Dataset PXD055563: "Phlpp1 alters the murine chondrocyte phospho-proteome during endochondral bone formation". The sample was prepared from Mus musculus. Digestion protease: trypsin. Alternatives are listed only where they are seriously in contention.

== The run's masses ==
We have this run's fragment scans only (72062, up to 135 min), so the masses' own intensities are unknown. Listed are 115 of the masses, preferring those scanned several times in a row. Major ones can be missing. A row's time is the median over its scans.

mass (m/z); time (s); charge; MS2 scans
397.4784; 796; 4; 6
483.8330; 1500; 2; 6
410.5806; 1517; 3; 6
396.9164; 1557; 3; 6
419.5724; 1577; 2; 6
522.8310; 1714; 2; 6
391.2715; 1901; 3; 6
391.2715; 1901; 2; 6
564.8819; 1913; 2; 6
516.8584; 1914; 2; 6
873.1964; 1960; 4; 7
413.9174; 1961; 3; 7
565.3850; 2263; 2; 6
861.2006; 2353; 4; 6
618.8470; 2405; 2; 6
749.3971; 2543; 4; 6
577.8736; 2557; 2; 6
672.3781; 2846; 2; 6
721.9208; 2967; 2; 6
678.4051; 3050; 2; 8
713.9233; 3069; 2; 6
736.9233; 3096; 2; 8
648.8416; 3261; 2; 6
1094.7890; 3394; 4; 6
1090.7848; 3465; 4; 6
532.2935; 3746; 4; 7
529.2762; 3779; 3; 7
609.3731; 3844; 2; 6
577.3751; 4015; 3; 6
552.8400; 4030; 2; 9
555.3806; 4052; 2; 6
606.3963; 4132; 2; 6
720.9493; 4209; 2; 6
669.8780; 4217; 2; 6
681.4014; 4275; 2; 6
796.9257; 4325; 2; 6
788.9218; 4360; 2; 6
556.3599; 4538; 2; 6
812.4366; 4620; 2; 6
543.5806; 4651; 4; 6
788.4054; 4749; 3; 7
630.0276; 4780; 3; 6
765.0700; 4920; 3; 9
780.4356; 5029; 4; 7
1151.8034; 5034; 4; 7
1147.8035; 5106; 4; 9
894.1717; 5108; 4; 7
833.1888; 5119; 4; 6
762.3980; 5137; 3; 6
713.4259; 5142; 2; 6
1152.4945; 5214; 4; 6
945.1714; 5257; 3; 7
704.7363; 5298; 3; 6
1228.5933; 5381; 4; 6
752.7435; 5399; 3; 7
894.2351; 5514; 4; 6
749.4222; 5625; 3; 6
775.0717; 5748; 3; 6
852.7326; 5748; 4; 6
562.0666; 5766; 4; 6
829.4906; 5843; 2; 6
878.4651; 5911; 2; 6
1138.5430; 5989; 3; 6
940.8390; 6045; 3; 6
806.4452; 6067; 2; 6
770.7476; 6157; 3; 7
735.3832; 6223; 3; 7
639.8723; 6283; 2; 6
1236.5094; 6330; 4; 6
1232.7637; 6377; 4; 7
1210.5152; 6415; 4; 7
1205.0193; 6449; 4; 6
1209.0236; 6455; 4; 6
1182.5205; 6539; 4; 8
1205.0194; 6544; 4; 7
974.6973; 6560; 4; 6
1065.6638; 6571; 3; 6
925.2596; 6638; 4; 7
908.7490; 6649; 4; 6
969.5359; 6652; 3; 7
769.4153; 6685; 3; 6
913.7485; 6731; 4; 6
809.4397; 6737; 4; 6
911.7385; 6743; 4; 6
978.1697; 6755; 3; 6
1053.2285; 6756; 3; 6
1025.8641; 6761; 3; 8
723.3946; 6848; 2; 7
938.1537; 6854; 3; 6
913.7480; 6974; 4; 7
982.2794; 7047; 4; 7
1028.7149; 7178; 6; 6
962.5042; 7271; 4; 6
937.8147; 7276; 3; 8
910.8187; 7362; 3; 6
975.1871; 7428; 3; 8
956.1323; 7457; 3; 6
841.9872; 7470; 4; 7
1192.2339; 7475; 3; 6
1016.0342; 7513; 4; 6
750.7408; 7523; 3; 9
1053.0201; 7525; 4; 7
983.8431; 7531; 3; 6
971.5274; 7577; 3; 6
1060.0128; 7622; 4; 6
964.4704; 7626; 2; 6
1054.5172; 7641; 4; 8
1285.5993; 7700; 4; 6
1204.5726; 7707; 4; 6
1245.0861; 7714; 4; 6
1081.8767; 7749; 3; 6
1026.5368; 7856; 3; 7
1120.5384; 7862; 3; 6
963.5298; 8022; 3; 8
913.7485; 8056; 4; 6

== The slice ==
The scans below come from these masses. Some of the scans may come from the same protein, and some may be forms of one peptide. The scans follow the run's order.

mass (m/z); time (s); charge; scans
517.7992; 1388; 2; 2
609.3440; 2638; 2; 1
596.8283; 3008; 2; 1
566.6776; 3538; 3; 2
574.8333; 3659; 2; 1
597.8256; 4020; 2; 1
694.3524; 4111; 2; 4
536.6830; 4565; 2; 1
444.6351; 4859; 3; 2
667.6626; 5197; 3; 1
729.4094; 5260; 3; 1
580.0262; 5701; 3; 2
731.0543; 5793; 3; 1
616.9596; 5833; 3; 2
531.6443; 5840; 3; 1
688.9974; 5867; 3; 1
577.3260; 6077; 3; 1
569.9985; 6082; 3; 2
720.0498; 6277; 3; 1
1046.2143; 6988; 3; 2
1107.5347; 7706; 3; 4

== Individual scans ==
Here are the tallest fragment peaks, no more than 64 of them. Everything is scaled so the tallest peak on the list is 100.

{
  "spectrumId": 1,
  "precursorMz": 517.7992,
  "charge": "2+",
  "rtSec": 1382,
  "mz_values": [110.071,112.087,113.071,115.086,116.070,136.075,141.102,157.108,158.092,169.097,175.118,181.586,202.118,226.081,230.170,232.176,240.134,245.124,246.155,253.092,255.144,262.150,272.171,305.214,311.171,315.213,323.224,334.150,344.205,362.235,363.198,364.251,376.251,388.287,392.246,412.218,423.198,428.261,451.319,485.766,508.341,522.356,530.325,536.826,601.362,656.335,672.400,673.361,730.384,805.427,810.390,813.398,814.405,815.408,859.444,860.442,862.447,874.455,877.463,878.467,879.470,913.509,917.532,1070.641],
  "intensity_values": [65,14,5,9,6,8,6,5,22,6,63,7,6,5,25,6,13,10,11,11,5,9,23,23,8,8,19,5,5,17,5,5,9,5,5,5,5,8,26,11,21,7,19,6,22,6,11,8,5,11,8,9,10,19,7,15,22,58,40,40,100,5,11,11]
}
Ion assignments: y1+ +R 175.118; y2+ +S 262.150; y3+ +T 363.198; y7+ 673.361; b1+ +[+304.2071]-G 362.235; b3+ +PA 530.325; b4+ +A 601.362; b5+ +A 672.400; y1-H2O+ 157.108; y1-NH3+ 158.092; y2-NH3+ 245.124; y7-NH3+ 656.335; imm(R-NH3) 112.087; tag ion 305.214
Ranked matches:
1) [+304.2071]-GPAAATSR (prob. 99%)
From: E3 ubiquitin-protein ligase RNF123 (Rnf123, Q5XPI3)

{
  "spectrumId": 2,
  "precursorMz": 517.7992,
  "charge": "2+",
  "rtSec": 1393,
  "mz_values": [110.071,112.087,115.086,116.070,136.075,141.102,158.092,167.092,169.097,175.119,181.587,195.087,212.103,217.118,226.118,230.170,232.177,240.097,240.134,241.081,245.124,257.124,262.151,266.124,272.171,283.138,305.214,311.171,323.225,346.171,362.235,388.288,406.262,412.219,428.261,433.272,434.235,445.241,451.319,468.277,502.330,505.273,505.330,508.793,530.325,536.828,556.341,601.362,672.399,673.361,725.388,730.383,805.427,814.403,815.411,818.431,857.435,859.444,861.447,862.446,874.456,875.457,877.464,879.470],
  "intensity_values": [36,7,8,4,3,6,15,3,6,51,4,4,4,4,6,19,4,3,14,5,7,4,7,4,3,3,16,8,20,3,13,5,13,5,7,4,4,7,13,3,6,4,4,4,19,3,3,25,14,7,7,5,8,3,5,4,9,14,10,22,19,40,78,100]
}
Same precursor as scan 1 and at about the same time. Shared peaks include scan 1's b1+, b3+, b4+, b5+, y1+, y2+ and y7+.
Ion assignments: y1+ +R 175.119; y2+ +S 262.151; y4+ +AT 434.235; y5+ +A 505.273; y7+ +PA 673.361; b1+ +[+304.2071]-G 362.235; b3+ +PA 530.325; b4+ +A 601.362; b5+ +A 672.399; y1-NH3+ 158.092; y2-NH3+ 245.124; y3-NH3+ 346.171; a3+ 502.330; p-H2O++ 508.793; internal PAA 240.134; internal PAAA 311.171; internal PAAAT 412.219; imm(R-NH3) 112.087; tag ion 305.214
Ranked matches:
1) [+304.2071]-GPAAATSR (prob. 99%)
From: E3 ubiquitin-protein ligase RNF123 (Rnf123, Q5XPI3)

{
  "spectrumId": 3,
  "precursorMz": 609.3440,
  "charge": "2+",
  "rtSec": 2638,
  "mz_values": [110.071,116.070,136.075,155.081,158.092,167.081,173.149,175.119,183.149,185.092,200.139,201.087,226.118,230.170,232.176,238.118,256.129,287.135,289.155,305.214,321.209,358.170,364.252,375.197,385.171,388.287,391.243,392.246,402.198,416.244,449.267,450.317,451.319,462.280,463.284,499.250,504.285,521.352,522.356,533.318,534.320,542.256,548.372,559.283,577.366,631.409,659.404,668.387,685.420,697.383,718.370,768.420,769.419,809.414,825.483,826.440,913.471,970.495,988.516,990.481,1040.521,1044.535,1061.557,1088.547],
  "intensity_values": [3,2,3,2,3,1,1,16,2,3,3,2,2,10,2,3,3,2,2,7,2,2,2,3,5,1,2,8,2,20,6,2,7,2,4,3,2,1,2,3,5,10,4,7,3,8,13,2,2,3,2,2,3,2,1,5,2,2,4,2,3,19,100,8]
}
Ion assignments: y1+ +R 175.119; y3+ +AE 375.197; y5+ +PS 559.283; y7+ +PL 769.419; y8+ +G 826.440; b1+ +[+304.2071]-S 392.246; b2+ +G 449.267; b4+ +PL 659.404; y1-NH3+ 158.092; y2-NH3+ 287.135; y3-NH3+ 358.170; y5-NH3+ 542.256; y8-NH3+ 809.414; b6-H2O+ 825.483; a1+ 364.252; a4+ 631.409; internal PSA-H2O 238.118; internal PSA 256.129; internal PSAE 385.171; tag ion 305.214
Ranked matches:
1) [+304.2071]-SGPLPSAER (prob. 99%)
From: Exosome complex component 10 (Exosc10, P56960)

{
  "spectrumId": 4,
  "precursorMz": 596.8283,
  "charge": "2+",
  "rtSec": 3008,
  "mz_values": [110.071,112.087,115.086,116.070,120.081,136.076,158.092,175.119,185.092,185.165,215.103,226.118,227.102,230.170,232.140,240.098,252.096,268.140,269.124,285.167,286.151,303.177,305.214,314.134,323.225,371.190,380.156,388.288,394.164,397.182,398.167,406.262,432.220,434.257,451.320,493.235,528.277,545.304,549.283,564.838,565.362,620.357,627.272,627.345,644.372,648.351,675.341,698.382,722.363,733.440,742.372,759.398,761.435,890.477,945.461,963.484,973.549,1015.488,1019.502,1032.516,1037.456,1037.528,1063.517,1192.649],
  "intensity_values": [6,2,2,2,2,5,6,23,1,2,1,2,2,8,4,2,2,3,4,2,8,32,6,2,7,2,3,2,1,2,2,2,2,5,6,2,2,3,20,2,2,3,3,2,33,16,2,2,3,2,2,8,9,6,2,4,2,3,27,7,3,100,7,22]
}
Ion assignments: y1+ +R 175.119; y2+ +Q 303.177; y3+ +E 432.220; y4+ +L 545.304; y5+ +V 644.372; y6+ +D 759.398; b1+ +[+304.2071]-E 434.257; b2+ +D 549.283; b3+ +V 648.351; b4+ +L 761.435; b5+ +E 890.477; y1-NH3+ 158.092; y2-H2O+ 285.167; y2-NH3+ 286.151; y4-NH3+ 528.277; y5-NH3+ 627.345; y6-NH3+ 742.372; a1+ 406.262; a3+ 620.357; a4+ 733.440; p+ 1192.649; internal LEQ 371.190; imm(R-NH3) 112.087; tag ion 305.214
Ranked matches:
1) [+304.2071]-EDVLEQR (prob. 99%)
From: U3 small nucleolar RNA-interacting protein 2 (Rrp9, Q91WM3)

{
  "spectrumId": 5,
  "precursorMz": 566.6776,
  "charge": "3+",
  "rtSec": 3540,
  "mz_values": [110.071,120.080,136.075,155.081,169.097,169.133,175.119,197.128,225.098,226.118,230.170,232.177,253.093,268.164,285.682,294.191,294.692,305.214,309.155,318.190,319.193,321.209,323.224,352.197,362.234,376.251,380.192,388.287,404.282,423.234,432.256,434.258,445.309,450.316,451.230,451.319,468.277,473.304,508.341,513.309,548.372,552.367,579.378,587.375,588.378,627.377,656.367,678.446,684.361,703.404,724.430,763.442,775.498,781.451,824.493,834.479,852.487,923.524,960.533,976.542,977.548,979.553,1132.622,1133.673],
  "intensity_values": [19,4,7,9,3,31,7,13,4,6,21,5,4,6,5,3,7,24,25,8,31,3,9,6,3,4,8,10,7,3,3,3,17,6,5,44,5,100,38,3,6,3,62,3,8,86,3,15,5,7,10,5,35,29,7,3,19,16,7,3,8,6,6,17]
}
Ion assignments: y1+ +K[+304.2071] 451.319; y2+ +G 508.341; y3+ +A 579.378; y4+ +V 678.446; y5+ +P 775.498; b2+ +[+304.2071]-PA 473.304; b4+ +PG 627.377; b5+ +P 724.430; b6+ +G 781.451; b7+ +A 852.487; b8+ +A 923.524; b6-H2O+ 763.442; b7-H2O+ 834.479; a2+ 445.309; a7+ 824.493; internal PG 155.081; internal AP 169.097; internal PV-CO 169.133; internal PV 197.128; internal APG 226.118; internal APV 268.164; internal PGPG 309.155; internal PGPGA 380.192; internal PGPGAA 451.230; tag ion 305.214
Ranked matches:
1) [+304.2071]-PAPGPGAAPVAGK[+304.2071] (prob. 99%)
From: U3 small nucleolar RNA-interacting protein 2 (Rrp9, Q91WM3)

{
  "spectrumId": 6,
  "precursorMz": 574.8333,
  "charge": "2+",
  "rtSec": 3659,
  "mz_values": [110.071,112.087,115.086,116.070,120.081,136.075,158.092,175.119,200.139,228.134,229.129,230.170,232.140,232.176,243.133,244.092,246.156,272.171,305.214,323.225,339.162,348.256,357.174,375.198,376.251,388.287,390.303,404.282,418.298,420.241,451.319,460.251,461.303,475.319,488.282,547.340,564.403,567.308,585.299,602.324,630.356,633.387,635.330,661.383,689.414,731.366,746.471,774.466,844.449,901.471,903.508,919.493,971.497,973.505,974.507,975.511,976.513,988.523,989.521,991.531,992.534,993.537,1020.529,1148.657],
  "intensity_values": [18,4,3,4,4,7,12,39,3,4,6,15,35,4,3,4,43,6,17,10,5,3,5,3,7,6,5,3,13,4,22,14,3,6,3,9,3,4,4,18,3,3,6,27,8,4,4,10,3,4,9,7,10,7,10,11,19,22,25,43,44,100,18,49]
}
Ion assignments: y1+ +R 175.119; y2+ +A 246.156; y3+ +E 375.198; y4+ +L 488.282; y5+ +N 602.324; y6+ +E 731.366; b1+ +[+304.2071]-L 418.298; b2+ +E 547.340; b3+ +N 661.383; b4+ +L 774.466; b5+ +E 903.508; y1-NH3+ 158.092; y2-NH3+ 229.129; y5-NH3+ 585.299; a1+ 390.303; a3+ 633.387; a4+ 746.471; p+ 1148.657; internal ENL 357.174; imm(R-NH3) 112.087; tag ion 305.214
Ranked matches:
1) [+304.2071]-LENLEAR (prob. 99%)
From: Predicted gene, 55359 (Gm55359, A0A2I3BQS8)

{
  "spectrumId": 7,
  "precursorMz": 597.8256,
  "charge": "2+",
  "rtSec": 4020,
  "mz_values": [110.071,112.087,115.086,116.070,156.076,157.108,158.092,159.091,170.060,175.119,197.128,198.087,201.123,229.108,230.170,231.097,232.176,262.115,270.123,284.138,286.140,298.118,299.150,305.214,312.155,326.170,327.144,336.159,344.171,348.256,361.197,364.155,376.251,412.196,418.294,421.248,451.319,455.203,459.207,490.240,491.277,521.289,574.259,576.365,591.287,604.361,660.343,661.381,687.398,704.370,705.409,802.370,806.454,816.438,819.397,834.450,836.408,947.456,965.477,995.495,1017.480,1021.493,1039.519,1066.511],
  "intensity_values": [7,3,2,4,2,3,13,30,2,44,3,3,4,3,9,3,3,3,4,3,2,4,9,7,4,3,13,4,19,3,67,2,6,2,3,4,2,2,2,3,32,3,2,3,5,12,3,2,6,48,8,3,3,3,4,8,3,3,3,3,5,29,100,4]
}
Ion assignments: y1+ +R 175.119; y2+ +W 361.197; y3+ +E 490.240; y4+ +T 591.287; y5+ +I 704.370; y6+ +D 819.397; b1+ +[+304.2071]-A 376.251; b2+ +D 491.277; b3+ +I 604.361; b4+ +T 705.409; b5+ +E 834.450; y1-H2O+ 157.108; y1-NH3+ 158.092; y2-NH3+ 344.171; y4-NH3+ 574.259; y6-NH3+ 802.370; b4-H2O+ 687.398; b5-H2O+ 816.438; a1+ 348.256; a3+ 576.365; a5+ 806.454; internal TE 231.097; internal DITE 459.207; imm(R-NH3) 112.087; imm(W) 159.091; tag ion 305.214
Ranked matches:
1) [+304.2071]-ADITEWR (prob. 99%)
From: Melanotransferrin (Meltf, Q9R0R1)

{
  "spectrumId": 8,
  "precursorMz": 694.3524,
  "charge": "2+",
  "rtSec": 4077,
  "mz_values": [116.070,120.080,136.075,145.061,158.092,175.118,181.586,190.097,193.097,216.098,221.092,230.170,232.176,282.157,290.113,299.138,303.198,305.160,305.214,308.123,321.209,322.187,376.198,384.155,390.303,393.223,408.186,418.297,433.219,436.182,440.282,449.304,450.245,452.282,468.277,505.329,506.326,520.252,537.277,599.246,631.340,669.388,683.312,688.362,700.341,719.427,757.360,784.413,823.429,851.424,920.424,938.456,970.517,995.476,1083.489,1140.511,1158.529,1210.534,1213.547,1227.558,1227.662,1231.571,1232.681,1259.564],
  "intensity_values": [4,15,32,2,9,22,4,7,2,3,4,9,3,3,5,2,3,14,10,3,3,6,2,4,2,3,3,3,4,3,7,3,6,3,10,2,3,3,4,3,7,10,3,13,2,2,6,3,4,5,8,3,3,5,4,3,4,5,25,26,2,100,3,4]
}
Ion assignments: y1+ +R 175.118; y2+ +F 322.187; y3+ +A 393.223; y4+ +G 450.245; y5+ +S 537.277; y6+ +Y 700.341; y7+ +G 757.360; y8+ +Y 920.424; b1+ +[+304.2071]-Y 468.277; b2+ +Y 631.340; b3+ +G 688.362; b4+ +Y 851.424; b5+ +S 938.456; b6+ +G 995.476; y1-NH3+ 158.092; y2-NH3+ 305.160; y3-NH3+ 376.198; y4-NH3+ 433.219; y5-NH3+ 520.252; y6-NH3+ 683.312; a1+ 440.282; a4+ 823.429; internal SGA 216.098; internal GYS-H2O 290.113; internal GYS 308.123; internal YGY 384.155; imm(F) 120.080; imm(Y) 136.075; tag ion 305.214
Ranked matches:
1) [+304.2071]-YYGYSGAFR (prob. 99%)
From: Melanotransferrin (Meltf, Q9R0R1)

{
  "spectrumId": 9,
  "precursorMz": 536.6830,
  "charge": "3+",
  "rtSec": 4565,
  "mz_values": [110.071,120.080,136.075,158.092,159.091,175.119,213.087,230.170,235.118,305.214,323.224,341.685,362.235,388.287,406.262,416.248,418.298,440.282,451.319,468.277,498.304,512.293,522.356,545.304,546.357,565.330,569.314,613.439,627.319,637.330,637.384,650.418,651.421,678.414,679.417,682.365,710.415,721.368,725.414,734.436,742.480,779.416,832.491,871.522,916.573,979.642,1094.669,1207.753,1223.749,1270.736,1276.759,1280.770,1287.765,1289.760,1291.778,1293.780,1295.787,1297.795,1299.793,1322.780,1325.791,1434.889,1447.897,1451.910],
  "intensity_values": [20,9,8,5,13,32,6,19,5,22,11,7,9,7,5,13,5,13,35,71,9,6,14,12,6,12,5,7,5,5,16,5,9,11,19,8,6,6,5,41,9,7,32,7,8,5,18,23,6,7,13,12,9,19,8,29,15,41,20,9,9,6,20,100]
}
Ion assignments: y1+ +R 175.119; y5+ 613.439; y6+ +E 742.480; y7+ +E 871.522; b3++ +[+304.2071]-K[+304.2071]EE 498.304; b4+ +V 1094.669; b5+ +L 1207.753; y1-NH3+ 158.092; tag ion 305.214
Ranked matches:
1) [+304.2071]-K[+304.2071]EEVLILR (prob. 90%)
From: Unconventional myosin-Va (Myo5a, Q99104) (or a close relative)

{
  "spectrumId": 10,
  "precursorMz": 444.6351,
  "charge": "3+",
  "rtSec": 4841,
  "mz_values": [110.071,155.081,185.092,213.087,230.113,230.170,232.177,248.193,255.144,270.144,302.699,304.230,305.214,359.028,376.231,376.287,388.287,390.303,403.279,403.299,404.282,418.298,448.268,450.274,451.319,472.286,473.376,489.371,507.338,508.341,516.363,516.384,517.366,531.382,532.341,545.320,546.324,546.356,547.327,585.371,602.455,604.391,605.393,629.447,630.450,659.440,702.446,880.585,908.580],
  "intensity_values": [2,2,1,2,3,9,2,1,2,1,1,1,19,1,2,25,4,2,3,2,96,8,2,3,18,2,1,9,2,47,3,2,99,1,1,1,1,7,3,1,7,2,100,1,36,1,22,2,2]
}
Ion assignments: y1+ +K[+304.2071] 451.319; y2+ +G 508.341; y3+ +P 605.393; y4+ +P 702.446; b1+ +[+304.2071]-V 404.282; b2+ +I 517.366; b3+ +L 630.450; a1+ 376.287; a2+ 489.371; a3+ 602.455; internal PG 155.081; tag ion 305.214
Ranked matches:
1) [+304.2071]-VILPPGK[+304.2071] (prob. 98%)
From: Elongation factor Tu, mitochondrial (Tufm, Q8BFR5)

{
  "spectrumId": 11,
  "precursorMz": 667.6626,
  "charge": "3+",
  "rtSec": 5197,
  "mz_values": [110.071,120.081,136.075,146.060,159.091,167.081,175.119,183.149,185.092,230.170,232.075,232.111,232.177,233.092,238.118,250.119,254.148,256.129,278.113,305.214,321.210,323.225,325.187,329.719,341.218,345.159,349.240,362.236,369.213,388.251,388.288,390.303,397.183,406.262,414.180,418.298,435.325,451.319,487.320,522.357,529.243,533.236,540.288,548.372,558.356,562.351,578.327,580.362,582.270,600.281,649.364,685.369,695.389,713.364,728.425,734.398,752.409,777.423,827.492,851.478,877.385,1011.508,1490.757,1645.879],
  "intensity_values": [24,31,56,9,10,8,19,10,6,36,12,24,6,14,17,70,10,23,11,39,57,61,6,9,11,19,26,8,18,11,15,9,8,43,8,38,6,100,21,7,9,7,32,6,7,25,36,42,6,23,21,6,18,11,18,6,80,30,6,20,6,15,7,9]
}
Ion assignments: y1+ +K[+304.2071] 451.319; y2+ +E 580.362; y3+ +D 695.389; y4+ +G 752.409; y5+ +V 851.478; y6+ +C[+57.0215] 1011.508; b2+ +NY 278.113; b5+ +PSA 533.236; b8+ +LC[+57.0215]A 877.385; y2-H2O+ 562.351; y4-H2O+ 734.398; a2+ 250.119; internal PSA-H2O 238.118; internal PSA 256.129; internal ALC[+57.0215] 345.159; internal PSAL 369.213; internal PSALC[+57.0215] 529.243; internal PSALC[+57.0215]A 600.281; imm(Y) 136.075; tag ion 305.214
Ranked matches:
1) NYPSALC[+57.0215]ALC[+57.0215]VGDEK[+304.2071] (prob. 99%)
From: Melanotransferrin (Meltf, Q9R0R1)

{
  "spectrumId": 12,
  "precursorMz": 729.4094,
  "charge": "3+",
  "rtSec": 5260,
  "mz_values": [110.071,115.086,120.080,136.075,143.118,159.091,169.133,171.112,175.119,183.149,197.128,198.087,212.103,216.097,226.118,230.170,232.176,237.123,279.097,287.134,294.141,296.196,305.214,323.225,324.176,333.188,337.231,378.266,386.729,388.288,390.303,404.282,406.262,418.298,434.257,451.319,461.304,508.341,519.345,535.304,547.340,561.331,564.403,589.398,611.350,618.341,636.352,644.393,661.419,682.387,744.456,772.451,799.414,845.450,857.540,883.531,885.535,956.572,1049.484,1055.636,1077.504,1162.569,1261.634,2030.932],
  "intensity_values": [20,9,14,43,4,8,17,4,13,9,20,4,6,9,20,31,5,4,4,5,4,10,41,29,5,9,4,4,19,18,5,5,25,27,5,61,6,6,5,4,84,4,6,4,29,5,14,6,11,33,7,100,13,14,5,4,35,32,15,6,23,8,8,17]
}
Ion assignments: y1+ +K[+304.2071] 451.319; y2+ +C[+57.0215] 611.350; y3+ +A 682.387; y4+ +Y 845.450; b1+ +[+304.2071]-L 418.298; b2+ +E 547.340; b3+ +P 644.393; b4+ +Q 772.451; b5+ +I 885.535; b6+ +A 956.572; b7+ +V 1055.636; y3-NH3++ 333.188; a1+ 390.303; a2+ 519.345; a4+ 744.456; a5+ 857.540; internal AV-CO 143.118; internal AV 171.112; internal NT-H2O 198.087; internal NT 216.097; internal PQ 226.118; internal ANT 287.134; imm(Y) 136.075; tag ion 305.214
Ranked matches:
1) [+304.2071]-LEPQIAVANTYAC[+57.0215]K[+304.2071] (prob. 99%)
From: Perilipin-2 (Plin2, P43883)

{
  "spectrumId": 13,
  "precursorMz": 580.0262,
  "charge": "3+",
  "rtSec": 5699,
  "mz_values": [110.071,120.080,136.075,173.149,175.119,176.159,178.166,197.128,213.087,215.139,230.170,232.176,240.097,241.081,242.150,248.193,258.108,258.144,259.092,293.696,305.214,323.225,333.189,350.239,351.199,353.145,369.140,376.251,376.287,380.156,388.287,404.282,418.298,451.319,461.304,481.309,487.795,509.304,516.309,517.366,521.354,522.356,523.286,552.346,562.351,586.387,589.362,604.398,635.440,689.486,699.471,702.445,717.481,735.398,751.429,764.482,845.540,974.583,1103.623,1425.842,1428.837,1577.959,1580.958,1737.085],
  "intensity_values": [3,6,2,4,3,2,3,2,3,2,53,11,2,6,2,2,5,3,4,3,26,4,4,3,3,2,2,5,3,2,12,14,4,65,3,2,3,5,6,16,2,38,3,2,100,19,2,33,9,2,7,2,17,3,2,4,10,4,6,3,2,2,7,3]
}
Ion assignments: y1+ +K[+304.2071] 451.319; y2+ +A 522.356; y3+ +I 635.440; y4+ +E 764.482; b1+ +[+304.2071]-V 404.282; b2+ +L 517.366; b3+ +S 604.398; b4+ +L 717.481; b5+ +Q 845.540; b6+ +E 974.583; b7+ +E 1103.623; b3-H2O+ 586.387; b4-H2O+ 699.471; a1+ 376.287; a4+ 689.486; internal QE-H2O 240.097; internal EE-H2O 241.081; internal LQ 242.150; internal QE 258.108; internal EE 259.092; tag ion 305.214
Ranked matches:
1) [+304.2071]-VLSLQEEIAK[+304.2071] (prob. 99%)
From: Unconventional myosin-Va (Myo5a, Q99104)

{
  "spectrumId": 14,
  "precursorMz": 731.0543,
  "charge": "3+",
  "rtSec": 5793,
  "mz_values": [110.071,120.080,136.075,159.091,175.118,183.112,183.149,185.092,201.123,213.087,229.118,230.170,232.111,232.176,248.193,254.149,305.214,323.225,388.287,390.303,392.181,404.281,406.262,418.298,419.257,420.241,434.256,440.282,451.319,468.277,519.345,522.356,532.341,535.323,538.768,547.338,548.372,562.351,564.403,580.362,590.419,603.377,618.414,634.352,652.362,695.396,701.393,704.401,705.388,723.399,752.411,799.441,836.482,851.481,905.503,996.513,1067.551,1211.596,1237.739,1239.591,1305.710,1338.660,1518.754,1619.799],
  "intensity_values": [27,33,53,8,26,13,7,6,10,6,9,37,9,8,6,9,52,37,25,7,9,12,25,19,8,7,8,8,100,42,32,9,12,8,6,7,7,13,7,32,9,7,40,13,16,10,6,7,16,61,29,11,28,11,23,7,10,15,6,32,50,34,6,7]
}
Against scan 11, this peptide measures about 190.18 Da heavier. The peaks in common include that scan's y1+, y2+, y4+ and y5+. Moved by the same mass: scan 11's b2+ to 468.277 (b1+ here), b5+ to 723.399 (b4+ here), b8+ to 1067.551 (b7+ here).
Ion assignments: y1+ +K[+304.2071] 451.319; y2+ +E 580.362; y4+ +GD 752.411; y5+ +V 851.481; b1+ +[+304.2071]-Y 468.277; b3+ +PS 652.362; b4+ +A 723.399; b5+ +L 836.482; b6+ +C[+57.0215] 996.513; b7+ +A 1067.551; y2-H2O+ 562.351; b3-H2O+ 634.352; b4-H2O+ 705.388; a1+ 440.282; imm(Y) 136.075; tag ion 305.214
Ranked matches:
1) [+304.2071]-YPSALC[+57.0215]ALC[+57.0215]VGDEK[+304.2071] (prob. 99%)
From: Melanotransferrin (Meltf, Q9R0R1)

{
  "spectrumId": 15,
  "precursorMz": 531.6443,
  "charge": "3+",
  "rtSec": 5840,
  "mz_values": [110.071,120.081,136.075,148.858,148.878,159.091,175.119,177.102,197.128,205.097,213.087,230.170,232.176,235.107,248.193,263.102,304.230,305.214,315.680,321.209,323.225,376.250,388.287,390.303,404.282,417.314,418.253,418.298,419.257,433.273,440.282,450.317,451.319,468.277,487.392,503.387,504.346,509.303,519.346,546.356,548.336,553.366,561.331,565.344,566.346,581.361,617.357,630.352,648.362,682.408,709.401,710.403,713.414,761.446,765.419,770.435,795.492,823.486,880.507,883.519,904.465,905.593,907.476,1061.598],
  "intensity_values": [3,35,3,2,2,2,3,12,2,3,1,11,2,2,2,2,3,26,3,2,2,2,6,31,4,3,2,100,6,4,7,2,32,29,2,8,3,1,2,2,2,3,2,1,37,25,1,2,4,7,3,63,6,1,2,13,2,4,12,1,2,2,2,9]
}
Ion assignments: y1+ +K[+304.2071] 451.319; y2+ +D 566.346; y3+ +F 713.414; y4+ +G 770.435; y5+ +I 883.519; b1+ +[+304.2071]-Y 468.277; b2+ +I 581.361; b3+ +E 710.403; b4+ +I 823.486; b5+ +G 880.507; y2-H2O+ 548.336; a1+ 440.282; a2+ 553.366; a3+ 682.408; a4+ 795.492; internal GF-CO 177.102; internal GF 205.097; internal FD-CO 235.107; internal FD 263.102; imm(F) 120.081; imm(Y) 136.075; tag ion 305.214
Ranked matches:
1) [+304.2071]-YIEIGFDK[+304.2071] (prob. 99%)
From: Unconventional myosin-Va (Myo5a, Q99104)

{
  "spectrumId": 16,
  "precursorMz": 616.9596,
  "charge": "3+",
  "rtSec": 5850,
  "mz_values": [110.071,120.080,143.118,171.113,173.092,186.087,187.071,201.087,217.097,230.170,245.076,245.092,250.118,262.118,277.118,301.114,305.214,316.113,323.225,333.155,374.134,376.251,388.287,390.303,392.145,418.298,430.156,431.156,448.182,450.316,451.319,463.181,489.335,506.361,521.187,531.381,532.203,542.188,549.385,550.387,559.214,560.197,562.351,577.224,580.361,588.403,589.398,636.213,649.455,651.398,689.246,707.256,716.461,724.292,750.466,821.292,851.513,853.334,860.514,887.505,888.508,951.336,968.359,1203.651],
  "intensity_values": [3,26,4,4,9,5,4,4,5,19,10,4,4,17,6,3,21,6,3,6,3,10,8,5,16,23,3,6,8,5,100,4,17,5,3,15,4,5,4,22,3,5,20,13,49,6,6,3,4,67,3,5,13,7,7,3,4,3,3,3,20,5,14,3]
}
Ion assignments: y1+ +K[+304.2071] 451.319; y2+ +E 580.361; y3+ +A 651.398; y4+ +V 750.466; b2+ +FN 262.118; b3+ +A 333.155; b4+ +D 448.182; b5+ +E 577.224; b6+ +F 724.292; b7+ +E 853.334; b8+ +D 968.359; y2-H2O+ 562.351; b2-NH3+ 245.092; b4-NH3+ 431.156; b5-H2O+ 559.214; b5-NH3+ 560.197; b8-NH3+ 951.336; internal VA-CO 143.118; internal VA 171.113; internal AE-CO 173.092; internal NA 186.087; internal AD 187.071; internal AE 201.087; internal DE 245.076; internal EF 277.118; internal NAD 301.114; internal ADE 316.113; internal DEF-H2O 374.134; internal DEF 392.145; internal NADE 430.156; internal ADEF 463.181; internal DEFE 521.187; imm(F) 120.080; tag ion 305.214
Ranked matches:
1) FNADEFEDMVAEK[+304.2071] (prob. 99%)
From: Large ribosomal subunit protein uL16 (Rpl10, Q6ZWV3)

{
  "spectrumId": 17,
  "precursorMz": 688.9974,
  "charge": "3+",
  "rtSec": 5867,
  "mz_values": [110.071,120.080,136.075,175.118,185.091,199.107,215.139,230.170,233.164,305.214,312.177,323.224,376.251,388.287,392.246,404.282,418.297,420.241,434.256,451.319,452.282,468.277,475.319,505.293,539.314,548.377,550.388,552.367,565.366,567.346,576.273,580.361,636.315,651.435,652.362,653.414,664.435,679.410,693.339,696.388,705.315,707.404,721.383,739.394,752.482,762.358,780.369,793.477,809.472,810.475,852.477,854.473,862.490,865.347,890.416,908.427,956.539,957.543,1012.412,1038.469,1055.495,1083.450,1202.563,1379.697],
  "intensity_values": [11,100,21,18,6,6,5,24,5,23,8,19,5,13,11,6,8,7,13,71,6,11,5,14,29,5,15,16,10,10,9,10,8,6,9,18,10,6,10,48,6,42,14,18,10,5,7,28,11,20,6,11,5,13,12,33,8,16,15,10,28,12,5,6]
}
Ion assignments: y1+ +R 175.118; y5+ 576.273; y6+ +E 705.315; y7+ +C[+57.0215] 865.347; y8+ +F 1012.412; y9+ +A 1083.450; b1+ +[+304.2071]-S 392.246; b2+ +F 539.314; b4+ +PA 707.404; b5+ +F 854.473; a4+ 679.410; imm(F) 120.080; tag ion 305.214
Ranked matches:
1) [+304.2071]-SFPAFQAFC[+57.0215]ETQGDR (prob. 99%)
From: Exosome complex component 10 (Exosc10, P56960)

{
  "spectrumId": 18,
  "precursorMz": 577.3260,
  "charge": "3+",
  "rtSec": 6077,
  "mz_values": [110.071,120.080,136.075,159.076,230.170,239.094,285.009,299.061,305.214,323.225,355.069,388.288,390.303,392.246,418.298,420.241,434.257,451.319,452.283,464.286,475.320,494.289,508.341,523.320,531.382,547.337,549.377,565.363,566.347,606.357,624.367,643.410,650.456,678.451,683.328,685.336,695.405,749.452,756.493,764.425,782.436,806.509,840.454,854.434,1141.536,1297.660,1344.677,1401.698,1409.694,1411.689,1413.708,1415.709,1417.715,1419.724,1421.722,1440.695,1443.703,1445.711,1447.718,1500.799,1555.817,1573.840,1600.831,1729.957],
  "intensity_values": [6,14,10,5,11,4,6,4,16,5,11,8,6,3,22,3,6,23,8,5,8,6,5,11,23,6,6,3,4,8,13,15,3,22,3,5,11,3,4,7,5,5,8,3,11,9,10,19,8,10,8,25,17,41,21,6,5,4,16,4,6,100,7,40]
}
Ion assignments: nothing assigned
Ranked matches: no peptide assigned

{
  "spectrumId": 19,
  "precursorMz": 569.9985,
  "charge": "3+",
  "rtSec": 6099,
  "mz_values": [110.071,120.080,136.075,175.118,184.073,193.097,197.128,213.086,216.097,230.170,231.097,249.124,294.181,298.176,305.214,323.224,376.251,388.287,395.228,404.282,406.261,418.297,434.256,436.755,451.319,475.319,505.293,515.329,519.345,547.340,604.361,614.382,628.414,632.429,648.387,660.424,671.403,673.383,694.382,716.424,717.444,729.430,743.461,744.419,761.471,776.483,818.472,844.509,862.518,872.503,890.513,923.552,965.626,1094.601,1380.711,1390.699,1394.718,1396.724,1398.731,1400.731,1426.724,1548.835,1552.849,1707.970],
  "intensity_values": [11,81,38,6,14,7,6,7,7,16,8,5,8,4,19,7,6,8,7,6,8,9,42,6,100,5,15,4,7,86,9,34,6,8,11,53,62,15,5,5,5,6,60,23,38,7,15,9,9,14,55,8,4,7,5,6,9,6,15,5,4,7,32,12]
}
Ion assignments: y1+ +K[+304.2071] 451.319; y2+ +Y 614.382; y3+ +G 671.403; y4+ +F 818.472; b1+ +[+304.2071]-E 434.256; b2+ +L 547.340; b3+ +L 660.424; b4+ +T 761.471; b5+ +E 890.513; b7+ +FG 1094.601; b4-H2O+ 743.461; b5-H2O+ 872.503; a1+ 406.261; a2+ 519.345; a3+ 632.429; a5+ 862.518; p+ 1707.970; internal TE-H2O 213.086; internal TE 231.097; imm(F) 120.080; imm(Y) 136.075; tag ion 305.214
Ranked matches:
1) [+304.2071]-ELLTEFGYK[+304.2071] (prob. 99%)
From: Elongation factor Tu, mitochondrial (Tufm, Q8BFR5)

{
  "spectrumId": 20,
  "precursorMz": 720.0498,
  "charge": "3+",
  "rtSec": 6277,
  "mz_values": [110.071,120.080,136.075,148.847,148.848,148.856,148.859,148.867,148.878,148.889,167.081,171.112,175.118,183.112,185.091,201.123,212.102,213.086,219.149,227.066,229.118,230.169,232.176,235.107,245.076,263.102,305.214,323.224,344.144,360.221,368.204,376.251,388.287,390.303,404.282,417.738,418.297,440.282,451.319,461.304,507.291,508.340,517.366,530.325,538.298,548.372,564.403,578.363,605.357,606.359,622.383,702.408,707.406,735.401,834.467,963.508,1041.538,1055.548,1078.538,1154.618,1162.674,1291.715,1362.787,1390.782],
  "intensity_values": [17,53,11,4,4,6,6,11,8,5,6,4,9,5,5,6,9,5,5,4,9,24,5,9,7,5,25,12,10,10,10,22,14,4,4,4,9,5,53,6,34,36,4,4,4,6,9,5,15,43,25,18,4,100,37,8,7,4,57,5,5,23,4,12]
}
Ion assignments: y1+ +K[+304.2071] 451.319; y2+ +G 508.340; y3+ +N 622.383; y4++ +P 360.221; y5++ +D 417.738; b1+ +[+304.2071]-A 376.251; b2+ +M 507.291; b3+ +V 606.359; b4+ +E 735.401; b5+ +V 834.467; b6+ +E 963.508; b7+ +D 1078.538; y3-NH3+ 605.357; y4-NH3+ 702.408; a3+ 578.363; a4+ 707.406; internal DP-CO 185.091; internal VE-CO 201.123; internal PN 212.102; internal DP 213.086; internal ED-H2O 227.066; internal VE 229.118; internal DF-CO 235.107; internal ED 245.076; internal DF 263.102; internal VED 344.144; imm(F) 120.080; tag ion 305.214
Ranked matches:
1) [+304.2071]-AMVEVEDFVDPNGK[+304.2071] (prob. 99%)
From: Golgi-specific brefeldin A-resistance guanine nucleotide exchange factor 1 (Gbf1, Q6DFZ1)

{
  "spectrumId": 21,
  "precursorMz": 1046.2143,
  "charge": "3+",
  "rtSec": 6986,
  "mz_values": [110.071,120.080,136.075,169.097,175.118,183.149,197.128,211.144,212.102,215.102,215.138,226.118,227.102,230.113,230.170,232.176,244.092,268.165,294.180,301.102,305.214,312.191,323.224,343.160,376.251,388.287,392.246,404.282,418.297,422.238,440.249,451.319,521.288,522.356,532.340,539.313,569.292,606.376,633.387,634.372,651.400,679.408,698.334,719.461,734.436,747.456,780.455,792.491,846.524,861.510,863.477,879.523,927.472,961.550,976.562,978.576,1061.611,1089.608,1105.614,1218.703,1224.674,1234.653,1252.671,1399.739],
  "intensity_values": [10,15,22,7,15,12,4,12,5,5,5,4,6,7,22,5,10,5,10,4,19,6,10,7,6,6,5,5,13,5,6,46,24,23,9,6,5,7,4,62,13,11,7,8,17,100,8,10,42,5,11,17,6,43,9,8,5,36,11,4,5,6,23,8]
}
Ion assignments: y1+ +K[+304.2071] 451.319; y2+ +A 522.356; y3+ +E 651.400; y5+ +EM[+15.9949] 927.472; b1+ +[+304.2071]-S 392.246; b2+ +E 521.288; b3+ +L 634.372; b4+ +L 747.456; b5+ +V 846.524; b6+ +D 961.550; b7+ +Q 1089.608; b8+ +Y 1252.671; b9+ +F 1399.739; y3-H2O+ 633.387; y4-CH4SO+ 734.436; y5-CH4SO+ 863.477; y6-CH4SO+ 976.562; b8-H2O+ 1234.653; a3+ 606.376; a4+ 719.461; a7+ 1061.611; a8+ 1224.674; internal PL-CO 183.149; internal LT-H2O 197.128; internal PL 211.144; internal TQ-H2O 212.102; internal VD 215.102; internal LT 215.138; internal TQ 230.113; internal DQ 244.092; internal PLT-H2O 294.180; internal PLT 312.191; internal VDQ 343.160; internal PLTQ 440.249; internal PLTQE 569.292; internal PLTQEE 698.334; imm(F) 120.080; imm(Y) 136.075; tag ion 305.214
Ranked matches:
1) [+304.2071]-SELLVDQYFPLTQEELEM[+15.9949]EAK[+304.2071] (prob. 99%)
From: Perilipin-2 (Plin2, P43883)
Probable second peptide in the scan: [+304.2071]-LNFLSPELPAVAEFSTNETMGHSADR [z=3] - y1+ 175.118; b2+ 532.340; b3+ 679.408; b4+ 792.491; b5+ 879.523; b7+ 1105.614; b8+ 1218.703

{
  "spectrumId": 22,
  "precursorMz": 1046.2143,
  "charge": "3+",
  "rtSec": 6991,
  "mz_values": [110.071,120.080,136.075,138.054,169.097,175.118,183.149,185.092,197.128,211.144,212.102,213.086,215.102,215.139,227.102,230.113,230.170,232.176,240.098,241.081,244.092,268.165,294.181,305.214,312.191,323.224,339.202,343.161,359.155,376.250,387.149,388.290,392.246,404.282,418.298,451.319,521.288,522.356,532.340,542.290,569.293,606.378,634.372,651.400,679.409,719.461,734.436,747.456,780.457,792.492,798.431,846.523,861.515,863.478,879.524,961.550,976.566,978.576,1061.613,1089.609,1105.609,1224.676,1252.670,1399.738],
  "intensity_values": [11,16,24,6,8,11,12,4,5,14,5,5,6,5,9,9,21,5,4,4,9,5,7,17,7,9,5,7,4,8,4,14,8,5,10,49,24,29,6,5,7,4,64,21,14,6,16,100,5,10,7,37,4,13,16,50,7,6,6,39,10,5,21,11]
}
Same precursor as scan 21 and at about the same time. Recurring here: scan 21's b5+, b6+, b7+, b8+, b9+, y1+, y2+ and y3+.
Ion assignments: y1+ +K[+304.2071] 451.319; y2+ +A 522.356; y3+ +E 651.400; y4+ +M[+15.9949] 798.431; b1+ +[+304.2071]-S 392.246; b2+ +E 521.288; b3+ +L 634.372; b4+ +L 747.456; b5+ +V 846.523; b6+ +D 961.550; b7+ +Q 1089.609; b8+ +Y 1252.670; b9+ +F 1399.738; y4-CH4SO+ 734.436; y5-CH4SO+ 863.478; y6-CH4SO+ 976.566; y7-CH4SO+ 1105.609; a3+ 606.378; a4+ 719.461; a7+ 1061.613; a8+ 1224.676; internal PL-CO 183.149; internal LT-H2O 197.128; internal PL 211.144; internal TQ-H2O 212.102; internal VD 215.102; internal LT 215.139; internal TQ 230.113; internal DQ 244.092; internal PLT-H2O 294.181; internal PLT 312.191; internal VDQ 343.161; internal TQE 359.155; internal QEE 387.149; internal PLTQE 569.293; imm(F) 120.080; imm(Y) 136.075; tag ion 305.214
Ranked matches:
1) [+304.2071]-SELLVDQYFPLTQEELEM[+15.9949]EAK[+304.2071] (prob. 99%)
From: Perilipin-2 (Plin2, P43883)

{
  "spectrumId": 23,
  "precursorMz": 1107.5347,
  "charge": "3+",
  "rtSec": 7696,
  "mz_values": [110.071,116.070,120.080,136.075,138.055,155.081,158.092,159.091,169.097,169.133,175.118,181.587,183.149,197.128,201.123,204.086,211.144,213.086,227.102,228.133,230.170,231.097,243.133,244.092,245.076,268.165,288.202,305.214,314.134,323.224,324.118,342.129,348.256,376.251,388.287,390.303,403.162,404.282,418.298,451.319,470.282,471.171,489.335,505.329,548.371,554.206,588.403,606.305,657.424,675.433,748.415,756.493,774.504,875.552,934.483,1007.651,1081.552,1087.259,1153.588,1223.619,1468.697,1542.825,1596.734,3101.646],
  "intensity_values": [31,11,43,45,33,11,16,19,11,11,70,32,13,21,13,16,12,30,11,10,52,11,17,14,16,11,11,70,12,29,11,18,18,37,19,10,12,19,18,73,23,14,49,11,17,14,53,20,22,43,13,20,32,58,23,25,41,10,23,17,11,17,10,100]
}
Ion assignments: y1+ +R 175.118; y2+ +L 288.202; y7+ 934.483; y8+ +F 1081.552; y10+ +AA 1223.619; y13+ +EED 1596.734; b1+ +[+304.2071]-A 376.251; b2+ +L 489.335; b3+ +V 588.403; b4+ +S 675.433; b5+ +V 774.504; b6+ +T 875.552; y1-NH3+ 158.092; b4-H2O+ 657.424; b5-H2O+ 756.493; a1+ 348.256; internal TPD 314.134; internal PDE-H2O 324.118; internal PDE 342.129; internal C[+57.0215]LE 403.162; internal PDEE 471.171; imm(F) 120.080; imm(Y) 136.075; tag ion 305.214
Ranked matches:
1) [+304.2071]-ALVSVTPDEETYDEEDAAFC[+57.0215]LEMLLR (prob. 90%)
From: Golgi-specific brefeldin A-resistance guanine nucleotide exchange factor 1 (Gbf1, Q6DFZ1)

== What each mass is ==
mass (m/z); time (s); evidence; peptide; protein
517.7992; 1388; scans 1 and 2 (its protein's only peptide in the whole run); [+304.2071]-GPAAATSR; Rnf123 (rests on one peptide)
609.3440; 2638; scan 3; [+304.2071]-SGPLPSAER; Exosc10
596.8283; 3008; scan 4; [+304.2071]-EDVLEQR; Rrp9
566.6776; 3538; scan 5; [+304.2071]-PAPGPGAAPVAGK[+304.2071]; Rrp9
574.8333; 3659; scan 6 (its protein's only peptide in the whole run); [+304.2071]-LENLEAR; Predicted gene, 55359 (A0A2I3BQS8) (rests on one peptide)
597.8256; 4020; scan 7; [+304.2071]-ADITEWR; Meltf
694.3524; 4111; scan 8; [+304.2071]-YYGYSGAFR; Meltf
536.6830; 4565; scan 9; [+304.2071]-K[+304.2071]EEVLILR; Myo5a (or a close relative)
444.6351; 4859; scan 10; [+304.2071]-VILPPGK[+304.2071]; Tufm
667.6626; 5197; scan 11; NYPSALC[+57.0215]ALC[+57.0215]VGDEK[+304.2071]; Meltf
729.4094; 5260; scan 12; [+304.2071]-LEPQIAVANTYAC[+57.0215]K[+304.2071]; Plin2
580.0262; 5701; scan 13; [+304.2071]-VLSLQEEIAK[+304.2071]; Myo5a
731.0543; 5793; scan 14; [+304.2071]-YPSALC[+57.0215]ALC[+57.0215]VGDEK[+304.2071]; Meltf
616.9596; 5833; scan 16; FNADEFEDMVAEK[+304.2071]; Rpl10
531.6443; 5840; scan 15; [+304.2071]-YIEIGFDK[+304.2071]; Myo5a
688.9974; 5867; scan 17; [+304.2071]-SFPAFQAFC[+57.0215]ETQGDR; Exosc10
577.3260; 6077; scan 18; no label; -
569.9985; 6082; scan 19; [+304.2071]-ELLTEFGYK[+304.2071]; Tufm
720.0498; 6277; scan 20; [+304.2071]-AMVEVEDFVDPNGK[+304.2071]; Gbf1
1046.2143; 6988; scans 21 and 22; [+304.2071]-SELLVDQYFPLTQEELEM[+15.9949]EAK[+304.2071]; Plin2
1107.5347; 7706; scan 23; [+304.2071]-ALVSVTPDEETYDEEDAAFC[+57.0215]LEMLLR; Gbf1

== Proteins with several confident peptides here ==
- Scans 3 and 17: 2 peptides of Exosome complex component 10 (Exosc10, P56960). These scans cover residues 65-79 and 593-601 of its 887 residues.
- Scans 4 and 5: 2 peptides of U3 small nucleolar RNA-interacting protein 2 (Rrp9, Q91WM3). These scans cover residues 13-25 and 114-120 of its 475 residues.
- Scans 7, 8, 11 and 14: 4 peptides of Melanotransferrin (Meltf, Q9R0R1). These scans cover residues 263-269, 526-540 and 553-561 of its 738 residues.
- Scans 9, 13 and 15: 3 peptides of Unconventional myosin-Va (Myo5a, Q99104). These scans cover residues 223-230, 985-994 and 1263-1270 of its 1853 residues. 1 of the peptides could also come from a close relative.
- Scans 10 and 19: 2 peptides of Elongation factor Tu, mitochondrial (Tufm, Q8BFR5). These scans cover residues 201-209 and 389-395 of its 452 residues.
- Scans 12, 21 and 22: 2 peptides of Perilipin-2 (Plin2, P43883). These scans cover residues 72-85 and 181-201 of its 425 residues.
- Scans 20 and 23: 2 peptides of Golgi-specific brefeldin A-resistance guanine nucleotide exchange factor 1 (Gbf1, Q6DFZ1). These scans cover residues 1046-1059 and 1137-1162 of its 1861 residues.